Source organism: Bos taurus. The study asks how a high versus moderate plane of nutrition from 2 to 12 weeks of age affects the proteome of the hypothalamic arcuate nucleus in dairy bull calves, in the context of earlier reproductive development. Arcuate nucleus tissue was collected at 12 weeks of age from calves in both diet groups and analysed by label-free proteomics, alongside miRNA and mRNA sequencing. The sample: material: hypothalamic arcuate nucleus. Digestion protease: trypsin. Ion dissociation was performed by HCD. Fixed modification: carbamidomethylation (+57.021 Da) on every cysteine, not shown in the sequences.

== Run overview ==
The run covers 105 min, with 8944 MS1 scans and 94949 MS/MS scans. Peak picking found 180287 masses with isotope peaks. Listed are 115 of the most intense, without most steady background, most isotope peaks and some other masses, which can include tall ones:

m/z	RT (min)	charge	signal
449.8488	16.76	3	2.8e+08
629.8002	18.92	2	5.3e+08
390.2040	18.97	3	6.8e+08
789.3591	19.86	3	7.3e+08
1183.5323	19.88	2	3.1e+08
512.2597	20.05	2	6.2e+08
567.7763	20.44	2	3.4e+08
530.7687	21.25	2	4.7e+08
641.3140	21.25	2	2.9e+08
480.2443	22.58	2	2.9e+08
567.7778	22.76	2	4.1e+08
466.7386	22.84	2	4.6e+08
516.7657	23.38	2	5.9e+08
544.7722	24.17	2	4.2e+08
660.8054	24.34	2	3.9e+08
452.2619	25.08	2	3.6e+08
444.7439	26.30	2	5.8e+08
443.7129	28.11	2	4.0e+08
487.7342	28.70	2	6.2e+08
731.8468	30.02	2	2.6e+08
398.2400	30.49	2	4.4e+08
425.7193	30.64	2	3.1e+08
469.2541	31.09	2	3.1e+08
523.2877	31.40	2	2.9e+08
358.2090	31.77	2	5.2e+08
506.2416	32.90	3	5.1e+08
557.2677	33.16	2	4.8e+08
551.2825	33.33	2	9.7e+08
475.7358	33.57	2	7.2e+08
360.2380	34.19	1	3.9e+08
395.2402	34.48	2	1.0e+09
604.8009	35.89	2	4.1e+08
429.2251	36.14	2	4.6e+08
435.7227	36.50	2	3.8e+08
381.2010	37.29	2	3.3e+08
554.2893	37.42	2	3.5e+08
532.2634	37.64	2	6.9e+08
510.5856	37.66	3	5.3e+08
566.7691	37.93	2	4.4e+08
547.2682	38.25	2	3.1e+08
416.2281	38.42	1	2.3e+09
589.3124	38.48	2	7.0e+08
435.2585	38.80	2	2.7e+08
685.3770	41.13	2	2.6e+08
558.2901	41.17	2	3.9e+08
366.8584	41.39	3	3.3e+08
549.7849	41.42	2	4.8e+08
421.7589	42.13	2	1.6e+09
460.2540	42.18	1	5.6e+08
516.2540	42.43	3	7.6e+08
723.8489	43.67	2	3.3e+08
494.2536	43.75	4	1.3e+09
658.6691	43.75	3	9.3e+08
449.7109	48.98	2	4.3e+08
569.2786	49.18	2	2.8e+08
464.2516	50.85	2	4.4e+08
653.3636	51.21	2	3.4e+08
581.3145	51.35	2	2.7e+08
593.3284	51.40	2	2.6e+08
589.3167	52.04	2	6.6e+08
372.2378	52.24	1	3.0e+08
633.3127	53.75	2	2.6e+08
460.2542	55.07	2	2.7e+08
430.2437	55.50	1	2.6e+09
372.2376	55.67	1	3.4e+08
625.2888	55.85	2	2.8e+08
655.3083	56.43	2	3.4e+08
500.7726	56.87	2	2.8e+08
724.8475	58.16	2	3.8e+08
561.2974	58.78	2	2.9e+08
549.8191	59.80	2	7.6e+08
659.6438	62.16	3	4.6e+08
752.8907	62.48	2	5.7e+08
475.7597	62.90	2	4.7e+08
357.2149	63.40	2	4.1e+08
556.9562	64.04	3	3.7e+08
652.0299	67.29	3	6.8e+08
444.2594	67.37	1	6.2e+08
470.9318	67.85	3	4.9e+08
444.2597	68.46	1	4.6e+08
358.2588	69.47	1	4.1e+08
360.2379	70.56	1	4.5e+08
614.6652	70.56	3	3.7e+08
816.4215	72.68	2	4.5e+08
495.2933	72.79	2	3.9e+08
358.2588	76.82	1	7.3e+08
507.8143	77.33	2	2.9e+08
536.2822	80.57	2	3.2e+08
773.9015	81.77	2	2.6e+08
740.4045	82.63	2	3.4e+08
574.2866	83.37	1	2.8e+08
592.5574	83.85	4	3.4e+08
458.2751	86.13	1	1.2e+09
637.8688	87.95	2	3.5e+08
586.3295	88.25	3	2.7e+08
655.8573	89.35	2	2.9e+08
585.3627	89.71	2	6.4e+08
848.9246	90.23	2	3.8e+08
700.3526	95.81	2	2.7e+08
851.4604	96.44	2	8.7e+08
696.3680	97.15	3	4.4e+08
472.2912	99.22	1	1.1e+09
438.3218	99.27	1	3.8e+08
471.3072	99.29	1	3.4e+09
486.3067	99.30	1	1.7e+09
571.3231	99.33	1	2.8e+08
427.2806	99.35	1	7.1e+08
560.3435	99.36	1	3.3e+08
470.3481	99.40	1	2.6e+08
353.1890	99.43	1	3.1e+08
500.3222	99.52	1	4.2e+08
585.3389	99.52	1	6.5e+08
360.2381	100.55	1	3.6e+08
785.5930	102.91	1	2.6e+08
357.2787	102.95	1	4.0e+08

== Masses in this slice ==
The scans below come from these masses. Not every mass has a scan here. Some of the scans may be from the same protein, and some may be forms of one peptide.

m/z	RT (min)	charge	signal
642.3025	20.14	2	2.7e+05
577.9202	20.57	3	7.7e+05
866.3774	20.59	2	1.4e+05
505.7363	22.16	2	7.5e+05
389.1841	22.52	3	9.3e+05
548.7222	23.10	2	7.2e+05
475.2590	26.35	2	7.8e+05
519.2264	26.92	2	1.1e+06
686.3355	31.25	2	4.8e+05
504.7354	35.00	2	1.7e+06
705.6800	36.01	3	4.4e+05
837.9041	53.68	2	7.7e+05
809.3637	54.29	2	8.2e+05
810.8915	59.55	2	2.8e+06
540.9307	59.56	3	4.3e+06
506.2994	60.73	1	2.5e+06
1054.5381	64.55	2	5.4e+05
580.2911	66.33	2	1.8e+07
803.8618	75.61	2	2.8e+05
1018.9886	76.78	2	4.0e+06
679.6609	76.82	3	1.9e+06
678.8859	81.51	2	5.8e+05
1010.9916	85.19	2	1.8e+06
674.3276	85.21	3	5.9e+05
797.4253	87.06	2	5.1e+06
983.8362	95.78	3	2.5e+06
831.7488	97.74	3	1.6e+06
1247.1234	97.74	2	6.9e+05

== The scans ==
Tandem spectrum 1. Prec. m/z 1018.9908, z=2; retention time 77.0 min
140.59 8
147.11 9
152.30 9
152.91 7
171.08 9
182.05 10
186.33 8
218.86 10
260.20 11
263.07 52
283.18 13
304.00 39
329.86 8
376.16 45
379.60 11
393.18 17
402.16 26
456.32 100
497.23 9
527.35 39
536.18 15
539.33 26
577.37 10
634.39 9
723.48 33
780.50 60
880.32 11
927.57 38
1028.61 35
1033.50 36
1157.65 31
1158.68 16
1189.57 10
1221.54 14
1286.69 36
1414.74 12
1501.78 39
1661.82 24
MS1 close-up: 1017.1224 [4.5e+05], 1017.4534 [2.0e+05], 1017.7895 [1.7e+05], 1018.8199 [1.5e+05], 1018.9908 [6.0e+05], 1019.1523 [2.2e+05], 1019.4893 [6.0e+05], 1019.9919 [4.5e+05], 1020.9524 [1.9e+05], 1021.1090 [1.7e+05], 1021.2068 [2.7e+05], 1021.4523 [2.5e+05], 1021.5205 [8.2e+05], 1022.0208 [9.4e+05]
Explained peaks: y_1 at 147.11 | y_2 at 260.20 | b_2 at 263.07 | b_3 at 376.16 | y_4 at 456.32 | y_5 at 527.35 | b_4 at 536.18 | internal PVAPVI at 577.37 | y_7 at 723.48 | y_8 at 780.50 | b_7 at 880.32 | y_9 at 927.57 | y_10 at 1028.61 | y_11 at 1157.65 | y_12 at 1286.69 | y_13 at 1414.74 | y_14 at 1501.78 | y_15 at 1661.82
Putative peptide: DM[+15.9949]LCSQEETFGPVAPVIK
Estimated confidence: 0.99

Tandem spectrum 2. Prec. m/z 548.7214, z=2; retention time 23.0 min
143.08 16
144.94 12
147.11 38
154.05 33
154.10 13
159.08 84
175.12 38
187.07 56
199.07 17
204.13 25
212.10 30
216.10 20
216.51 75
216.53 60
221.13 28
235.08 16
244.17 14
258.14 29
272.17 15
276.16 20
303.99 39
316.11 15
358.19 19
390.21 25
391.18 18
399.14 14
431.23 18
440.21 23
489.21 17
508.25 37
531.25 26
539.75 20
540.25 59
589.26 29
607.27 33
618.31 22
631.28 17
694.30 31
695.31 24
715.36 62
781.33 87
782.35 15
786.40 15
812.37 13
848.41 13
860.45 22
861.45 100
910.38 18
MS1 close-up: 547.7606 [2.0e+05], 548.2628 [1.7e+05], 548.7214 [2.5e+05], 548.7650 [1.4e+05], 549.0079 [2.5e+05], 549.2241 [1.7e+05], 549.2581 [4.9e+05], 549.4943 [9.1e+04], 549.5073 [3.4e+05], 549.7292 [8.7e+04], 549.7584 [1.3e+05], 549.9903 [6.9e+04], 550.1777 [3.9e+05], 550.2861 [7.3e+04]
Explained peaks: y_1 at 147.11 | a_2 at 159.08 | b_2 at 187.07 | y_2 at 204.13 | b_3 at 316.11 | y_3 at 390.21 | y_5 at 607.27 | y_6 at 694.30 | y_7 at 781.33 | y_8 at 910.38
Putative peptide: DAESSGCWGK
Estimated confidence: 0.99
Probable second peptide in the scan: VTHETSAHEGQTEAPNIDEK, 4+, precursor 549.01. Ions: y_2 at 276.16 | y_3 at 391.18 | y_5 at 618.31 | y_6 at 715.36 | y_7 at 786.40

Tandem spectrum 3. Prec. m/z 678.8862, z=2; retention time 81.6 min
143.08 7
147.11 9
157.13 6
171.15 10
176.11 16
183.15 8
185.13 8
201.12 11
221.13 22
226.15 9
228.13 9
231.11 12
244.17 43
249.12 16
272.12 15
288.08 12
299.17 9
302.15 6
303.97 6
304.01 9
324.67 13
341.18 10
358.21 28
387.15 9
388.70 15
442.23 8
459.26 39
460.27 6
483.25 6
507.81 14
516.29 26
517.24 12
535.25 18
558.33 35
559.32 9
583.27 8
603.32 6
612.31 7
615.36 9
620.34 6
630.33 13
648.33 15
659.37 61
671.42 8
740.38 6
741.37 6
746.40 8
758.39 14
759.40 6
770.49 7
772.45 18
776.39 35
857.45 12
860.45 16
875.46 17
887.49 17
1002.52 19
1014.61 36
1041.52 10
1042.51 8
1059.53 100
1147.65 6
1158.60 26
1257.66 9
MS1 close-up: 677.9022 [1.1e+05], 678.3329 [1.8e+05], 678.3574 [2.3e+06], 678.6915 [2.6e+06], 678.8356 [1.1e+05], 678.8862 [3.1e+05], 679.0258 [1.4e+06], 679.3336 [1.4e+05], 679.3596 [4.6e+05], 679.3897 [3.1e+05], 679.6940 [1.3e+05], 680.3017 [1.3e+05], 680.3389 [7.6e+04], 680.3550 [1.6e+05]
Explained peaks: b_2 at 143.08 | b_3 at 272.12 | y_9^2+ at 507.81 | y_6 at 671.42 | y_7 at 770.49 | y_9 at 1014.61
Putative peptide: AAEAPFVVNAVIR
Estimated confidence: 0.90

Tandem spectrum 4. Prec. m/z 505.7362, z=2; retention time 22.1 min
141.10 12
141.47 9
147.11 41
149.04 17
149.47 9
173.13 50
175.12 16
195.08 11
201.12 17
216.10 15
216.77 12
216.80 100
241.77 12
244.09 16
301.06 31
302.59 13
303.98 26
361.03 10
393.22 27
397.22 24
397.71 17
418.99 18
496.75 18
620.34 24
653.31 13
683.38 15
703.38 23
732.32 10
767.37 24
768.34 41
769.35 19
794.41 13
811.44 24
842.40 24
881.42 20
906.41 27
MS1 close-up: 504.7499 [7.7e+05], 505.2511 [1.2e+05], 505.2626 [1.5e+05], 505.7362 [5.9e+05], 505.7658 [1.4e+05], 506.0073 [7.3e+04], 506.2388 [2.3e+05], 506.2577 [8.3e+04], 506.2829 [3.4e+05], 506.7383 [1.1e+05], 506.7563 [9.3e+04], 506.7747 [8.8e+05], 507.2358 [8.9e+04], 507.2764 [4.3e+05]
Explained peaks: y_1 at 147.11 | a_2 at 216.10 | b_2 at 244.09 | y_3 at 393.22 | y_5 at 620.34 | y_6-64 at 703.38 | y_6 at 767.37
Putative peptide: NEM[+15.9949]NIM[+15.9949]VK
Estimated confidence: 0.98

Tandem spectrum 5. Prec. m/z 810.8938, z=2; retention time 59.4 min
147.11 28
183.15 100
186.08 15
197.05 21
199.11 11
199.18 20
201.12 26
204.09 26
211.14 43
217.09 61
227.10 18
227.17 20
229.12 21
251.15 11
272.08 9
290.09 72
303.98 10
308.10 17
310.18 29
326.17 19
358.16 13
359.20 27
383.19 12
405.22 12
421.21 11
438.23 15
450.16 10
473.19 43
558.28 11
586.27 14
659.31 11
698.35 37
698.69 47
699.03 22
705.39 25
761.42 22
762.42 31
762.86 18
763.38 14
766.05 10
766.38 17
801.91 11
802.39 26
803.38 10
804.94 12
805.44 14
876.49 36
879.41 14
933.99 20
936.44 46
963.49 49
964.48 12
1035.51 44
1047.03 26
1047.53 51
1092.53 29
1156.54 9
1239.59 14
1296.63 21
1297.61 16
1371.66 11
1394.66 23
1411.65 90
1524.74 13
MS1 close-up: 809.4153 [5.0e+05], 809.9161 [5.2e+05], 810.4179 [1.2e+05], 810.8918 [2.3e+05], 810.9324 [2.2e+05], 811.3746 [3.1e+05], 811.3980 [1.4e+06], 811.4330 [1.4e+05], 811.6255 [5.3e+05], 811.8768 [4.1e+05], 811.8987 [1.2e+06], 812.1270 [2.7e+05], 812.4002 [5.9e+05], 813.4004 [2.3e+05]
Explained peaks: y_1 at 147.11 | a_2 at 201.12 | b_2 at 229.12 | b_3 at 358.16 | y_3 at 359.20 | b_4 at 473.19 | a_5 at 558.28 | b_5 at 586.27 | y_8 at 879.41 | y_9 at 936.44 | y_10 at 1035.51
Putative peptide: DLEDIVGGGDYKPDK
Estimated confidence: 0.99

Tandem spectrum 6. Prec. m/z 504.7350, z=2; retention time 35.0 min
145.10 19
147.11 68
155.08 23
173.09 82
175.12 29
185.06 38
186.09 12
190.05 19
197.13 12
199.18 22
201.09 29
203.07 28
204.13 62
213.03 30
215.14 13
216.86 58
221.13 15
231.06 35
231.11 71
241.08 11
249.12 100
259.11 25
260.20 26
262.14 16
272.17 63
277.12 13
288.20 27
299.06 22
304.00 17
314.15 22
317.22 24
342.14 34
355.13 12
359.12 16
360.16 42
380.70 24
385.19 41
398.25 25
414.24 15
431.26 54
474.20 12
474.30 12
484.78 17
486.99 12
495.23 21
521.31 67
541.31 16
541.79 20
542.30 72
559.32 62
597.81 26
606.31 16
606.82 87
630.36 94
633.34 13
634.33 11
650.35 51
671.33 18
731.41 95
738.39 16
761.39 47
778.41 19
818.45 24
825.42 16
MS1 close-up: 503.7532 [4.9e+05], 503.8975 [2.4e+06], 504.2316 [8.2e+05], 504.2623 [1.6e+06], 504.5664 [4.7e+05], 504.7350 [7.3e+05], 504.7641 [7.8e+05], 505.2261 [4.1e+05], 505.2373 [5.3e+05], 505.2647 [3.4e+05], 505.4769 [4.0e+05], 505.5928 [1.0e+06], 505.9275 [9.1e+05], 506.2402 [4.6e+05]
Explained peaks: y_1 at 147.11 | a_2 at 203.07 | b_2 at 231.06 | y_2 at 260.20 | b_3 at 359.12 | y_7-18^2+ at 380.70 | y_5 at 521.31 | y_6 at 650.35 | y_7-17 at 761.39 | y_7 at 778.41
Putative peptide: DDQEGGFIK
Estimated confidence: 0.99

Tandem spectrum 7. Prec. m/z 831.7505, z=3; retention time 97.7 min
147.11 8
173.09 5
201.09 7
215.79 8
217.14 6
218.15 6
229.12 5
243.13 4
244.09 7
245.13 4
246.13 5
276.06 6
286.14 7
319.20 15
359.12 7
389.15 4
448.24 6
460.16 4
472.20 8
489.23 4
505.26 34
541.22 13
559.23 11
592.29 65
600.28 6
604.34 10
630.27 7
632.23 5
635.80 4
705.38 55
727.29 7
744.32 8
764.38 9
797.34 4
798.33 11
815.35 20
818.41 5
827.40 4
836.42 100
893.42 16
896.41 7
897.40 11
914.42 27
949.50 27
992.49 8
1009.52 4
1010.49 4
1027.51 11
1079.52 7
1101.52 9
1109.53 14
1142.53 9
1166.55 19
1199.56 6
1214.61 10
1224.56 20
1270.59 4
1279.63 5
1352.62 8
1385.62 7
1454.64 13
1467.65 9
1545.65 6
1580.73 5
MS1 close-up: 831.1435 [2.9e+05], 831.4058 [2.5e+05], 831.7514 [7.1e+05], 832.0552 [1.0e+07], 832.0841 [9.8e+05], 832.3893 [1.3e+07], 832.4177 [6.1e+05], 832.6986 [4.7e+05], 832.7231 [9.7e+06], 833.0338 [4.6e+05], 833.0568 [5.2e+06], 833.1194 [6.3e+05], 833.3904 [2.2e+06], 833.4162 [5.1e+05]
Explained peaks: y_1 at 147.11 | b_2 at 243.13 | y_6 at 604.34 | y_7 at 764.38 | y_8 at 893.42 | y_9 at 992.49 | y_10 at 1079.52 | b_11 at 1101.52 | y_11 at 1166.55 | b_12 at 1214.61 | y_12 at 1279.63
Putative peptide: LEVGM[+15.9949]VGVNEGLISSVECPFGGVK
Estimated confidence: 0.90
Probable second peptide in the scan: AEGSDVANAVLDGADCIMLSGETAK, 3+, precursor 832.05. Ions: b_2 at 201.09 | y_2 at 218.15 | y_3 at 319.20 | y_4 at 448.24 | b_5 at 460.16 | y_5 at 505.26 | b_6 at 559.23 | y_6 at 592.29 | b_7 at 630.27 | y_7 at 705.38 | b_8 at 744.32 | b_9 at 815.35 | y_8 at 836.42 | b_10 at 914.42 | y_9 at 949.50 | b_11 at 1027.51 | y_10 at 1109.53 | b_12 at 1142.53 | b_13 at 1199.56 | y_11 at 1224.56 | b_14 at 1270.59 | y_13 at 1352.62 | b_15 at 1385.62 | y_14 at 1467.65 | b_16 at 1545.65 | y_15 at 1580.73

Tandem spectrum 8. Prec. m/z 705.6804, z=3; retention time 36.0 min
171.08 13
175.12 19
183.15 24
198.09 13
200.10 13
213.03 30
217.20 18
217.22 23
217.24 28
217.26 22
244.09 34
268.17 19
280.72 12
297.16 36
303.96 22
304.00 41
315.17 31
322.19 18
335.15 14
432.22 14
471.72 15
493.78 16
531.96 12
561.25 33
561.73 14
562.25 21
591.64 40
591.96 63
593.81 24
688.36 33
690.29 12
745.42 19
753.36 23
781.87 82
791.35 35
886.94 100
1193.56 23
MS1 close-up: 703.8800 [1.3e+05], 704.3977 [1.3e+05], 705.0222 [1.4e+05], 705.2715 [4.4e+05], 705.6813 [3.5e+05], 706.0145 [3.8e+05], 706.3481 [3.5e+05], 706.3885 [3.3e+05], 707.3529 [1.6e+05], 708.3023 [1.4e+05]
Explained peaks: y_1 at 175.12 | b_3 at 244.09 | internal PLG at 268.17 | internal QPA at 297.16 | y_3 at 432.22 | y_14^2+ at 753.36 | y_15^2+ at 781.87 | y_17^2+ at 886.94 | y_11 at 1193.56
Putative peptide: EGGVPLGPSQPAHAAQADQER
Estimated confidence: 0.90

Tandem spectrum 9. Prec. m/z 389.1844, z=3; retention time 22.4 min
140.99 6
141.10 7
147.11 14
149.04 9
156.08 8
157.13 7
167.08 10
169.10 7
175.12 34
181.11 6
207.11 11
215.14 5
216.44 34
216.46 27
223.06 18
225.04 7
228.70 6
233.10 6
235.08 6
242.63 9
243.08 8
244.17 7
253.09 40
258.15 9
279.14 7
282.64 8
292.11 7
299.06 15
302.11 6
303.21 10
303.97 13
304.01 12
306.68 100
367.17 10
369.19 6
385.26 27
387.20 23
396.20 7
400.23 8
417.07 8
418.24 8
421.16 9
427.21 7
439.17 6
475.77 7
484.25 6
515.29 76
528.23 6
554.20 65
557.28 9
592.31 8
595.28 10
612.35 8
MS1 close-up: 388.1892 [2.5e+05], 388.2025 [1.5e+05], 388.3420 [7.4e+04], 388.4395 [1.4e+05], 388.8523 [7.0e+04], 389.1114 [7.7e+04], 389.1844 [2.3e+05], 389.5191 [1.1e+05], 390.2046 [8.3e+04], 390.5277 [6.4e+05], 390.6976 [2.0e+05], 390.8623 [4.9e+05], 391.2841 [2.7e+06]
Explained peaks: y_1 at 147.11 | b_2-18 at 235.08 | b_2 at 253.09 | y_4^2+ at 258.15 | internal DW at 302.11 | y_2 at 303.21 | y_5^2+ at 306.68 | y_3-18 at 400.23 | y_3 at 418.24 | b_3-18 at 421.16 | b_3 at 439.17 | y_4 at 515.29 | b_4 at 554.20 | y_5 at 612.35
Putative peptide: HDWDPPDRK
Estimated confidence: 0.99

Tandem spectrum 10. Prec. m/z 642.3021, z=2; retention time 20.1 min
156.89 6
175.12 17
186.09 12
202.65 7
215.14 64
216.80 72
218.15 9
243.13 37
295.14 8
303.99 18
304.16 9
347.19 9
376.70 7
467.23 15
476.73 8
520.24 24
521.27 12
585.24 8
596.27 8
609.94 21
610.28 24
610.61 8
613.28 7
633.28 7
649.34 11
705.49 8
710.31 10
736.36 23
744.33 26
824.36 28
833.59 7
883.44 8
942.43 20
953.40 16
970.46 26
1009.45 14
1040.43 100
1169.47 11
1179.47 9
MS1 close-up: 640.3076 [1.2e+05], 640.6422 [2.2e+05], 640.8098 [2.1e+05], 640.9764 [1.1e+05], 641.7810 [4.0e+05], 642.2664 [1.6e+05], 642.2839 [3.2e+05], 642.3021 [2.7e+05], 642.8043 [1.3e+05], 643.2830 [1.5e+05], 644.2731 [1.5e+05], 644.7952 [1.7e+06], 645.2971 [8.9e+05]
Explained peaks: y_1 at 175.12 | b_3 at 186.09 | y_9-18^2+ at 476.73 | y_5 at 521.27 | y_7 at 736.36 | y_8 at 883.44 | y_9 at 970.46
Putative peptide: GAGQSFSQGTTSR
Estimated confidence: 0.99

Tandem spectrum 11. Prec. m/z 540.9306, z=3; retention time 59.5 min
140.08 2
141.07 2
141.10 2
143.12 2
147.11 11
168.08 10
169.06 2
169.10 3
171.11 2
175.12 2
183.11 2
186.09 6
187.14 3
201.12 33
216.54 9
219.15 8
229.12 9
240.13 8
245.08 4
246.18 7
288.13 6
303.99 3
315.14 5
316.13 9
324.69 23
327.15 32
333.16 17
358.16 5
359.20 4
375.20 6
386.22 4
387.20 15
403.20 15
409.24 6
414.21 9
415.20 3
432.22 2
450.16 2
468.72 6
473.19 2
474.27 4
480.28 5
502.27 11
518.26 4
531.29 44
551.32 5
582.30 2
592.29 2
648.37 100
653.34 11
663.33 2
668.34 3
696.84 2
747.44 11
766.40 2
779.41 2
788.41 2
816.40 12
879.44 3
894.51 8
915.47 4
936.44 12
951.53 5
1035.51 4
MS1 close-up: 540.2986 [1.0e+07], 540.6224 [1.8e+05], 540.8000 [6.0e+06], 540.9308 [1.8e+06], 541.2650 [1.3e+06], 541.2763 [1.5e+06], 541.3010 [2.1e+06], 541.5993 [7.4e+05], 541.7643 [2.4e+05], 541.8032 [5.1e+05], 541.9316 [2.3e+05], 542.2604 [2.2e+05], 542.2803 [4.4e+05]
Same neutral mass as scan 5, in a different charge state and at about the same time. The peaks in common include scan 5's b_2, b_3, b_4, y_1, y_3, y_9 and y_10.
Explained peaks: y_1 at 147.11 | a_2 at 201.12 | b_2 at 229.12 | b_3 at 358.16 | y_3 at 359.20 | y_9^2+ at 468.72 | b_4 at 473.19 | y_10^2+ at 518.26 | y_13^2+ at 696.84 | y_9 at 936.44 | y_10 at 1035.51
Putative peptide: DLEDIVGGGDYKPDK
Estimated confidence: 0.99

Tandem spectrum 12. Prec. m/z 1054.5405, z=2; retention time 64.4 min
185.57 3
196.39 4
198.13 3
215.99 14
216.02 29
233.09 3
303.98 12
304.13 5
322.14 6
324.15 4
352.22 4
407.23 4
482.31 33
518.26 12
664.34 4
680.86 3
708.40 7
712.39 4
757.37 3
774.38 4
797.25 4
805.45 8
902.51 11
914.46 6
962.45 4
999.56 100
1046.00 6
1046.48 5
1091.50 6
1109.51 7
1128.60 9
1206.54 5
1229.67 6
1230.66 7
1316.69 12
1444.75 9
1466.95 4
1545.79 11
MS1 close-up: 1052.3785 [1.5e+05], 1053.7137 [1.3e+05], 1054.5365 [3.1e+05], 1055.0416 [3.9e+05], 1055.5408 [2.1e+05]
Explained peaks: b_2-18 at 233.09 | b_3-18 at 304.13 | b_3 at 322.14 | internal EPP at 324.15 | y_4 at 482.31 | internal PPPPE at 518.26 | b_6 at 664.34 | y_6 at 708.40 | b_7-18 at 774.38 | y_7 at 805.45 | y_8 at 902.51 | b_9-18 at 962.45 | y_9 at 999.56 | p-17^2+ at 1046.00 | b_10-18 at 1091.50 | b_10 at 1109.51 | y_10 at 1128.60 | b_11 at 1206.54 | y_11 at 1229.67 | y_11 iso1 at 1230.66 | y_12 at 1316.69 | y_13 at 1444.75 | y_14 at 1545.79
Putative peptide: YSALQTQSTEPPPPEPPRI
Estimated confidence: 0.99

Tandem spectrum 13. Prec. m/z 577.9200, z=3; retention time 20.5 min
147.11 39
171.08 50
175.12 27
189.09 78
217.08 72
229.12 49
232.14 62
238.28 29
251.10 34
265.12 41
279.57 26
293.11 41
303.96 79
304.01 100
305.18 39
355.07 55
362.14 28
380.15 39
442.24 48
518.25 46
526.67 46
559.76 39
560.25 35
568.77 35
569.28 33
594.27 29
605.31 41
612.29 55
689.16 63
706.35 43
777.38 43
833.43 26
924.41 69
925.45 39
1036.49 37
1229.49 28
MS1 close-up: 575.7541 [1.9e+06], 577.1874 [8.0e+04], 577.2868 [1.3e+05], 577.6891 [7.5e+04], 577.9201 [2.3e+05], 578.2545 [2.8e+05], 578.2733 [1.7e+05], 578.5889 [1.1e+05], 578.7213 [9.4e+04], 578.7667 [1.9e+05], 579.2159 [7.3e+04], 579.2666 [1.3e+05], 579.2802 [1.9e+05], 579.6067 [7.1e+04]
Explained peaks: y_1 at 147.11 | a_2 at 189.09 | b_2 at 217.08 | internal TY at 265.12 | internal YE at 293.11 | y_3 at 305.18 | b_3-18 at 362.14 | b_3 at 380.15 | y_4 at 442.24 | y_10^2+ at 518.25 | y_11-18^2+ at 559.76 | y_11-17^2+ at 560.25 | y_11^2+ at 568.77 | y_5 at 605.31 | y_12^2+ at 612.29 | y_6 at 706.35
Putative peptide: TDYESTGSNATYHGTK
Estimated confidence: 0.99

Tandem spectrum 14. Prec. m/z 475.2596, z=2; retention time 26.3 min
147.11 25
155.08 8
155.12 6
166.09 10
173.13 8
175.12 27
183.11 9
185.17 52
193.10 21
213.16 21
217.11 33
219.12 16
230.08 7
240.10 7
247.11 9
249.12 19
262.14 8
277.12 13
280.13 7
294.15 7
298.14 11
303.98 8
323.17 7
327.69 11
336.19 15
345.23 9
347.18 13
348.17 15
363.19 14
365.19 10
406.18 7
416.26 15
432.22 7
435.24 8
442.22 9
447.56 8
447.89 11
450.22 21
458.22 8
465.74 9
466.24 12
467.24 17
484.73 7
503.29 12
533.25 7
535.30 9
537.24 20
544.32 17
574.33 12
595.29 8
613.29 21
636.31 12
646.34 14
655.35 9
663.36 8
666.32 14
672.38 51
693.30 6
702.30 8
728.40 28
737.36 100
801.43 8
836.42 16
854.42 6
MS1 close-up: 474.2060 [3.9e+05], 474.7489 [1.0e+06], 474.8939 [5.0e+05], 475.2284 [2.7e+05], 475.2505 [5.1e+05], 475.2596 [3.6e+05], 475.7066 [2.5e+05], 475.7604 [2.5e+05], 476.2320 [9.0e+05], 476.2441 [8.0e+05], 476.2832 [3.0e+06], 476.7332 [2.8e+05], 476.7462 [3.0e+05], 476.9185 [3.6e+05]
Explained peaks: y_1 at 175.12 | a_2 at 185.17 | b_2 at 213.16 | y_4^2+ at 298.14 | y_3 at 432.22 | y_4 at 595.29 | y_5 at 666.32 | y_6 at 737.36 | y_7 at 836.42
Putative peptide: IVAAYQER
Estimated confidence: 0.99

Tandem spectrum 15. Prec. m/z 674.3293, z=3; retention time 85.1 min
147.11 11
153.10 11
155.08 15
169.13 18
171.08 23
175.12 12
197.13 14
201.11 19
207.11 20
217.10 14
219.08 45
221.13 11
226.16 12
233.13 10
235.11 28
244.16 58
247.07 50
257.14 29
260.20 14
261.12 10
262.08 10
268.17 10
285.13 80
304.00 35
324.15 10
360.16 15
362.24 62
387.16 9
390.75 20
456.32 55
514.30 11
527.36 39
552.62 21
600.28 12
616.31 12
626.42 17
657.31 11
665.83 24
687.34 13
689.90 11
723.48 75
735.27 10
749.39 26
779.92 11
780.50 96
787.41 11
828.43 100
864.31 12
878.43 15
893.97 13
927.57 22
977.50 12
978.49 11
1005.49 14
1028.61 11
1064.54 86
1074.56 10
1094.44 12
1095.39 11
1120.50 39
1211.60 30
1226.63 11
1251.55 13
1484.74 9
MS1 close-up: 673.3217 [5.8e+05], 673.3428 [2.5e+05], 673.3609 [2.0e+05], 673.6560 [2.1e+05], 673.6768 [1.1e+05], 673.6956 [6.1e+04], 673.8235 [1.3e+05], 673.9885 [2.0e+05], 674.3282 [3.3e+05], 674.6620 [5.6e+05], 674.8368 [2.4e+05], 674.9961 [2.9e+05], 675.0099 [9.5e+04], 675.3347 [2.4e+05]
Against scan 1, the neutral mass is about 16.00 Da lighter. Recurring here: that scan's y_1, y_2, y_4, y_5, y_7, y_8, y_9 and y_10. Moved by the same mass: scan 1's b_2 to 247.07, b_3 to 360.16, b_7 to 864.31.
Explained peaks: y_1 at 147.11 | a_2 at 219.08 | b_2 at 247.07 | y_2 at 260.20 | internal PVA at 268.17 | b_3 at 360.16 | y_7^2+ at 362.24 | y_8^2+ at 390.75 | y_4 at 456.32 | y_5 at 527.36 | y_6 at 626.42 | y_7 at 723.48 | y_8 at 780.50 | b_7 at 864.31 | y_9 at 927.57 | y_10 at 1028.61 | y_14-17 at 1484.74
Putative peptide: DMLCSQEETFGPVAPVIK
Estimated confidence: 0.99
Probable second peptide in the scan: HFSVEGQLEFR, 2+, precursor 674.84. Ions: y_1 at 175.12 | b_2 at 285.13 | b_5 at 600.28 | y_6 at 749.39 | y_7 at 878.43 | y_8 at 977.50 | y_9 at 1064.54 | y_10 at 1211.60

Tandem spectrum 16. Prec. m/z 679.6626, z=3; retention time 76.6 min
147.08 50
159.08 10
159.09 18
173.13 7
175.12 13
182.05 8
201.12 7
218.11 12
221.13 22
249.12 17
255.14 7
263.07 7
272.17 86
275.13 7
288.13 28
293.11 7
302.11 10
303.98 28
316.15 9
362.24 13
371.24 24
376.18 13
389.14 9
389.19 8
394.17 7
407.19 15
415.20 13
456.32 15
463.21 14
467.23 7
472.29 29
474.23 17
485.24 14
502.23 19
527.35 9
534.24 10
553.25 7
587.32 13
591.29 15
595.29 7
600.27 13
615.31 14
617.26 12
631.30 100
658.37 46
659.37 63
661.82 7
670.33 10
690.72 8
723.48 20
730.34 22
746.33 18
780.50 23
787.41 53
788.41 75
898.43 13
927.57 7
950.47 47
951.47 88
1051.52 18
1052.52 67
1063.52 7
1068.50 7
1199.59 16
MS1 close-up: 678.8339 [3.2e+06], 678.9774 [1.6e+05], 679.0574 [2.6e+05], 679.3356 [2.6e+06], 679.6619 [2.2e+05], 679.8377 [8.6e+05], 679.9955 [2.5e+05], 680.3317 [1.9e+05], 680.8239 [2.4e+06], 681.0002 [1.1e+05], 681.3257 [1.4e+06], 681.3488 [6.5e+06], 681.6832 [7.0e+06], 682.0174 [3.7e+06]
Same neutral mass as scan 1, at another charge and at about the same time. Shared peaks include that scan's b_2, y_4, y_5, y_7, y_8 and y_9.
Explained peaks: b_2 at 263.07 | y_7^2+ at 362.24 | y_4 at 456.32 | y_5 at 527.35 | y_7 at 723.48 | y_8 at 780.50 | y_9 at 927.57
Putative peptide: DM[+15.9949]LCSQEETFGPVAPVIK
Estimated confidence: 0.90
Probable second peptide in the scan: GTFTYEWTVPR, 2+, precursor 678.83. Ions: b_2 at 159.08 | y_1 at 175.12 | y_2 at 272.17 | y_3 at 371.24 | b_4 at 407.19 | y_4 at 472.29 | y_5 at 658.37 | y_6 at 787.41 | y_8 at 1051.52

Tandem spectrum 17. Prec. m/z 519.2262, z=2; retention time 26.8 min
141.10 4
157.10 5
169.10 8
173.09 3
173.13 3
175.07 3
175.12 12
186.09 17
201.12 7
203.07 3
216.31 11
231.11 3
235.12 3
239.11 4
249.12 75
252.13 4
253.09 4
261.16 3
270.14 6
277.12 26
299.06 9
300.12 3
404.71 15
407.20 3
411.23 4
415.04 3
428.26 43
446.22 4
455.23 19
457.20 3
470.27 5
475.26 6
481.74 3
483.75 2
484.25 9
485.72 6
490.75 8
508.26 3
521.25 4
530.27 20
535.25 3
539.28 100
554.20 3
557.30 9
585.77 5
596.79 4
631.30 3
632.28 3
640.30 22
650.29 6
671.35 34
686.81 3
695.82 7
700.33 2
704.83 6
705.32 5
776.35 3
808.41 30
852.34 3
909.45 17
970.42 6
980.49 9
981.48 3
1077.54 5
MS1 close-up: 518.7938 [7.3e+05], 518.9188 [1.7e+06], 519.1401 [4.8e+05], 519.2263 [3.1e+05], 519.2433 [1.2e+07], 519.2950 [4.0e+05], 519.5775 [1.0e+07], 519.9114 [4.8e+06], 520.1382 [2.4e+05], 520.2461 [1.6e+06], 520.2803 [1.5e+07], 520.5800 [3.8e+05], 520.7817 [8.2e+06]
Compared with scan 9, this peptide measures about 128.09 Da lighter. The peaks in common include that scan's b_2 and b_4. Moved by the same mass: that scan's y_2 to 175.12 (y_1 here), y_5 to 484.25 (y_4 here).
Explained peaks: y_1 at 175.12 | b_2 at 253.09 | y_4 at 484.25 | b_4 at 554.20
Putative peptide: HDWDPPDR
Estimated confidence: 0.85
Probable second peptide in the scan: FESDPATHNEPGVR, 3+, precursor 519.24. Ions: b_2 at 277.12 | y_4 at 428.26 | y_5 at 557.30 | y_6 at 671.35 | y_7 at 808.41 | y_8 at 909.45 | y_9 at 980.49 | y_10 at 1077.54

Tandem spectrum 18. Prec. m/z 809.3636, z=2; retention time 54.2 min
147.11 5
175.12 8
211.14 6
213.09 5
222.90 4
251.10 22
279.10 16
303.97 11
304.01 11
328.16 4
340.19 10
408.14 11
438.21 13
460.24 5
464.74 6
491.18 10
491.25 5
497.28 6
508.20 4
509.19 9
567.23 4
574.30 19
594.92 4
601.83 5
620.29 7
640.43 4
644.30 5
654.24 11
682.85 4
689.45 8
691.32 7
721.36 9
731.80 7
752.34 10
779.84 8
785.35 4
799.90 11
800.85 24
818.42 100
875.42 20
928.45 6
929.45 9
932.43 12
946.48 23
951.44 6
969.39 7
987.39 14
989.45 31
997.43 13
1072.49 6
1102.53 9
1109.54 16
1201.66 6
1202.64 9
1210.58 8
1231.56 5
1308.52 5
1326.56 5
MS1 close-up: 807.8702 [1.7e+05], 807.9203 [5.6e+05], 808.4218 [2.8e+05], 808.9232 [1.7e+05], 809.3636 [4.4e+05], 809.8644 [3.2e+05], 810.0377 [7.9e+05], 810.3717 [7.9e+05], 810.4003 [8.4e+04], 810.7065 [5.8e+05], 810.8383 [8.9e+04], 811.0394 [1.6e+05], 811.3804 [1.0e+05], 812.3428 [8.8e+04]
Explained peaks: y_1 at 175.12 | a_2 at 251.10 | b_2 at 279.10 | b_3 at 408.14 | y_8-18^2+ at 464.74 | b_4-18 at 491.18 | b_4 at 509.19 | y_5 at 574.30 | b_5-18 at 654.24 | y_6 at 721.36 | p-17^2+ at 800.85 | y_7 at 818.42 | y_8-18 at 928.45 | y_8-17 at 929.45 | y_8 at 946.48 | y_9 at 1109.54 | y_10 at 1210.58
Putative peptide: DYETYQPFPNSTR
Estimated confidence: 0.99

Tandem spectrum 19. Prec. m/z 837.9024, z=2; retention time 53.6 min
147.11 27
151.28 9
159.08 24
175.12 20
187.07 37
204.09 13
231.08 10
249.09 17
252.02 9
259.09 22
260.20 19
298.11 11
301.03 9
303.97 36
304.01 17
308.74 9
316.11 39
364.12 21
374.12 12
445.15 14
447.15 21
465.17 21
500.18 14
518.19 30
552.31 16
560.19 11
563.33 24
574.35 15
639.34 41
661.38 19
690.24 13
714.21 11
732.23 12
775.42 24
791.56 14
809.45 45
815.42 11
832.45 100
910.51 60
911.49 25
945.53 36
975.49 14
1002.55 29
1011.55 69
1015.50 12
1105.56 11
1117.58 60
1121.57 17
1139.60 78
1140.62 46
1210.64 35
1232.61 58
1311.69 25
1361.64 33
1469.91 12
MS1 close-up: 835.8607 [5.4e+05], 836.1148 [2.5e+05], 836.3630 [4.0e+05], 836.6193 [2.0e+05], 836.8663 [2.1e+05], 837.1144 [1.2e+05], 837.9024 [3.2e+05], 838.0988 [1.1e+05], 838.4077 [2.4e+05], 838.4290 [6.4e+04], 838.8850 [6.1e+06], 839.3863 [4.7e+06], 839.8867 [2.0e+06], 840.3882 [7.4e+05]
Explained peaks: y_1 at 175.12 | b_3 at 364.12 | b_4-18 at 447.15 | b_4 at 465.17 | b_5-18 at 518.19 | y_4 at 552.31 | y_5 at 639.34 | y_7 at 809.45 | y_8 at 910.51 | y_9 at 1011.55 | y_10-18 at 1121.57 | y_10 at 1139.60 | y_11 at 1210.64 | y_12 at 1311.69
Putative peptide: DTM[+15.9949]TAQTTGISTLYR
Estimated confidence: 0.99
Probable second peptide in the scan: DAEEDDGLGNSSNLLK, 2+, precursor 838.89. Ions: y_1 at 147.11 | b_2 at 187.07 | y_2 at 260.20 | b_3 at 316.11 | b_4 at 445.15 | y_5 at 574.35 | y_6 at 661.38 | b_7 at 732.23 | y_8 at 832.45 | y_9 at 945.53 | y_10 at 1002.55 | y_11 at 1117.58 | y_12 at 1232.61

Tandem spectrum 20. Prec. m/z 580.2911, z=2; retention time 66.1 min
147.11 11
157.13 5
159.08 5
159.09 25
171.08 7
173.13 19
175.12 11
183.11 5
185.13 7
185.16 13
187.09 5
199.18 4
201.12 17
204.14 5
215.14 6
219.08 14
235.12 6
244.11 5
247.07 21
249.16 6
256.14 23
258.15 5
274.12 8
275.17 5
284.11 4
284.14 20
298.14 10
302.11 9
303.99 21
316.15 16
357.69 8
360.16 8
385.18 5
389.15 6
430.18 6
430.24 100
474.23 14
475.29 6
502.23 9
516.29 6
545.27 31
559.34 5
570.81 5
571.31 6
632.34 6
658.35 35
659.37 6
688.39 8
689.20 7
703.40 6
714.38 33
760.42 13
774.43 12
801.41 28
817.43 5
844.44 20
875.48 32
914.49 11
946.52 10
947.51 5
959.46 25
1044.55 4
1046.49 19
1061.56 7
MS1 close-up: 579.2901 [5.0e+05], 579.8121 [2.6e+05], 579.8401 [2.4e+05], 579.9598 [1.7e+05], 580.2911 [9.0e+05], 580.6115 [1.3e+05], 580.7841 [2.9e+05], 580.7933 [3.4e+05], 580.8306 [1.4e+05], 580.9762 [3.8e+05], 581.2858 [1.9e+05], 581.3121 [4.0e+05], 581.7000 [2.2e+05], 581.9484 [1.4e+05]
Explained peaks: nothing assigned
Putative peptide: unknown

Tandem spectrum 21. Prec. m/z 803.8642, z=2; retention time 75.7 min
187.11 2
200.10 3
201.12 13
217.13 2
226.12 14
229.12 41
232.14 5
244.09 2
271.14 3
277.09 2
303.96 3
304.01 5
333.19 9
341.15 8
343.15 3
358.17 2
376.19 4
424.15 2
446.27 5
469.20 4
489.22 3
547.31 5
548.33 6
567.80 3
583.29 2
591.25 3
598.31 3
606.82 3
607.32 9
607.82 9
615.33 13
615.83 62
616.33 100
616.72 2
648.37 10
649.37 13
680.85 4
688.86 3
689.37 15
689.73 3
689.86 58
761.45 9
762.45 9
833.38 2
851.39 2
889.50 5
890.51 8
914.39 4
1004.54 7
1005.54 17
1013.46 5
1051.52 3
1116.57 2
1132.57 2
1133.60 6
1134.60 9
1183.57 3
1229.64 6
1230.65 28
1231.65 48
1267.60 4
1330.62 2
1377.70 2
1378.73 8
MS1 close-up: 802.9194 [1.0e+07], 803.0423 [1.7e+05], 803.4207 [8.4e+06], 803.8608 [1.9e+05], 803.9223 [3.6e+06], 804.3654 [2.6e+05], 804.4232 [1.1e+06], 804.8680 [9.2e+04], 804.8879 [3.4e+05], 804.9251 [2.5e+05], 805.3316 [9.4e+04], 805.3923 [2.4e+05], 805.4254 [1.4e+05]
Explained peaks: b_2 at 277.09 | b_3 at 424.15 | y_10-18^2+ at 583.29 | y_7 at 914.39 | y_8 at 1013.46 | y_10 at 1183.57
Putative peptide: M[+15.9949]EFGIVYSCLEDK
Estimated confidence: 0.90
Probable second peptide in the scan: VEFPQDQLTTLTGR, 2+, precursor 802.92. Ions: b_2 at 229.12 | y_2 at 232.14 | y_3 at 333.19 | b_3 at 376.19 | y_4 at 446.27 | y_6 at 648.37 | y_7 at 761.45 | y_9 at 1004.54

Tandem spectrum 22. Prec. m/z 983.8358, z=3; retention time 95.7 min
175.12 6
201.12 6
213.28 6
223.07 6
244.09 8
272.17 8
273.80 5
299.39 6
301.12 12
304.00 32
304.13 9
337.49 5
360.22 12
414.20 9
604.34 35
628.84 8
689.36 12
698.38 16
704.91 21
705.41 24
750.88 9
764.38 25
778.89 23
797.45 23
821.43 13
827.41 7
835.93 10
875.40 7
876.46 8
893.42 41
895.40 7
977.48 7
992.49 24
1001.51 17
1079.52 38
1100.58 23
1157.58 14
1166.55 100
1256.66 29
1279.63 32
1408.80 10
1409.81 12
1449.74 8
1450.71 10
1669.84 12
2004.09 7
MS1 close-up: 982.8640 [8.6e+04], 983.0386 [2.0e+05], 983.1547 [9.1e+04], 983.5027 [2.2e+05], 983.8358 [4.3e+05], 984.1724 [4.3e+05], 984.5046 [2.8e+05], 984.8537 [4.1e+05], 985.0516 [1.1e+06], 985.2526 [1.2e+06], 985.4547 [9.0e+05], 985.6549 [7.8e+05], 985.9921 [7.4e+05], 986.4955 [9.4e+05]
Explained peaks: internal IS at 201.12 | internal NE at 244.09 | internal NEG at 301.12 | internal VGM[+15.9949] at 304.13 | y_4 at 360.22 | internal NEGL at 414.20 | y_6 at 604.34 | b_12^2+ at 628.84 | b_6 at 698.38 | y_7 at 764.38 | b_15^2+ at 778.89 | b_7 at 797.45 | y_8-18 at 875.40 | y_8 at 893.42 | y_9 at 992.49 | b_9 at 1001.51 | y_10 at 1079.52 | b_10 at 1100.58 | b_11 at 1157.58 | y_11 at 1166.55 | b_12 at 1256.66 | y_12 at 1279.63 | y_14 at 1449.74 | b_16 at 1669.84
Putative peptide: VAERLEVGM[+15.9949]VGVNEGLISSVECPFGGVK picked at isotope +1
Estimated confidence: 0.99

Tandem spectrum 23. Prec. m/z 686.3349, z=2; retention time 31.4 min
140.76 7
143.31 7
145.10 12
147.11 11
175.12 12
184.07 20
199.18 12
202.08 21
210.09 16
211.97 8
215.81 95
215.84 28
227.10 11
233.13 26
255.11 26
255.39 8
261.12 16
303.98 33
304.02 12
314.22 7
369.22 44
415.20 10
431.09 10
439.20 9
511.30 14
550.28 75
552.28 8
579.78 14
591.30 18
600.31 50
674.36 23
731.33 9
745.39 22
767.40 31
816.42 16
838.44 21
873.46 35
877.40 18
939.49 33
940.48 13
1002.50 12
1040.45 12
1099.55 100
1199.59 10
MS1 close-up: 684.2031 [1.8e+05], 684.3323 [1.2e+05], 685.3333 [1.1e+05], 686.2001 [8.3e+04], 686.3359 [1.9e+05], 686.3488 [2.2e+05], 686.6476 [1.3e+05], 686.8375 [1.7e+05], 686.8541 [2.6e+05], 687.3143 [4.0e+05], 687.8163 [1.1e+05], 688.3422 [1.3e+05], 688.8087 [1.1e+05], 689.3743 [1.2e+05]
Explained peaks: y_1 at 175.12 | b_3-18 at 184.07 | b_3 at 202.08 | internal PE at 227.10 | b_4-18 at 255.11 | y_3 at 369.22 | y_5 at 511.30 | y_11^2+ at 550.28 | y_6 at 674.36 | y_7 at 745.39 | y_9 at 873.46 | y_10 at 1002.50 | y_11 at 1099.55
Putative peptide: GGSAPEGAAYAAPPR
Estimated confidence: 0.99

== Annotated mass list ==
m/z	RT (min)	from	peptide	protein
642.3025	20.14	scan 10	GAGQSFSQGTTSR	CTNND2
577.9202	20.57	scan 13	TDYESTGSNATYHGTK	CTNND2
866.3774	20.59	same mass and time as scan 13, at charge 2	TDYESTGSNATYHGTK	CTNND2
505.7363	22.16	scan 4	NEM[+15.9949]NIM[+15.9949]VK	IMPA1
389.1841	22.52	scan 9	HDWDPPDRK	SORBS2
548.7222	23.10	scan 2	DAESSGCWGK	CTNND2
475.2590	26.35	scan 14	IVAAYQER	TMEM231
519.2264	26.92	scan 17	HDWDPPDR	SORBS2
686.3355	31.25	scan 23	GGSAPEGAAYAAPPR	CTNND2
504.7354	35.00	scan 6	DDQEGGFIK	BLMH
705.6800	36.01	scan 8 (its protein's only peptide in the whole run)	EGGVPLGPSQPAHAAQADQER	ATG13 (rests on one peptide)
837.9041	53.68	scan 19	DTM[+15.9949]TAQTTGISTLYR	CTNND2
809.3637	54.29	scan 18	DYETYQPFPNSTR	CTNND2
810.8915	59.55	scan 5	DLEDIVGGGDYKPDK	CD99L2
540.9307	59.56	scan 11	DLEDIVGGGDYKPDK	CD99L2
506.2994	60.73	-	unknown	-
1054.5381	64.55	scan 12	YSALQTQSTEPPPPEPPRI	CD99L2
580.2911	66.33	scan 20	unknown	-
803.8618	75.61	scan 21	M[+15.9949]EFGIVYSCLEDK	IMPA1
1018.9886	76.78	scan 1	DM[+15.9949]LCSQEETFGPVAPVIK	ALDH5A1
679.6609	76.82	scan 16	DM[+15.9949]LCSQEETFGPVAPVIK	ALDH5A1
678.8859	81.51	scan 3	AAEAPFVVNAVIR	TMEM231
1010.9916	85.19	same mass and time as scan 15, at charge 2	DMLCSQEETFGPVAPVIK	ALDH5A1
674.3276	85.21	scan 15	DMLCSQEETFGPVAPVIK	ALDH5A1
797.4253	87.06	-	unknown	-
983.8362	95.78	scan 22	VAERLEVGM[+15.9949]VGVNEGLISSVECPFGGVK picked at isotope +1	ALDH5A1
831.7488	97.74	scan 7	LEVGM[+15.9949]VGVNEGLISSVECPFGGVK	ALDH5A1
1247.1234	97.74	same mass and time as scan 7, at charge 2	LEVGM[+15.9949]VGVNEGLISSVECPFGGVK	ALDH5A1

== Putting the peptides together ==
- Scans 1, 7, 15, 16 and 22: 3 peptides of Succinate-semialdehyde dehydrogenase (ALDH5A1, A0AAA9TXM1). These scans cover residues 422-439 and 472-499 of its 526 residues.
- Scans 2, 10, 13, 18, 19 and 23: 6 peptides of Catenin delta 2 (CTNND2, A0A3Q1M8I2). These scans cover residues 197-209, 283-297, 803-812, 1114-1129, 1137-1151 and 1179-1191 of its 1251 residues.
- Scans 3 and 14: 2 peptides of Transmembrane protein 231 (TMEM231, A7MB75). These scans cover residues 213-220 and 238-250 of its 316 residues.
- Scans 4 and 21: 2 peptides of Inositol monophosphatase 1 (IMPA1, P20456). These scans cover residues 29-36 and 117-129 of its 277 residues.
- Scans 5, 11 and 12: 2 peptides of CD99 antigen-like protein 2 (CD99L2, A1A4K1). These scans cover residues 104-118 and 199-217 of its 217 residues.
- Scans 9 and 17: 2 peptides of Sorbin and SH3 domain containing 2 (SORBS2, A0AAA9TK61). These scans cover residues 95-103 of its 1005 residues.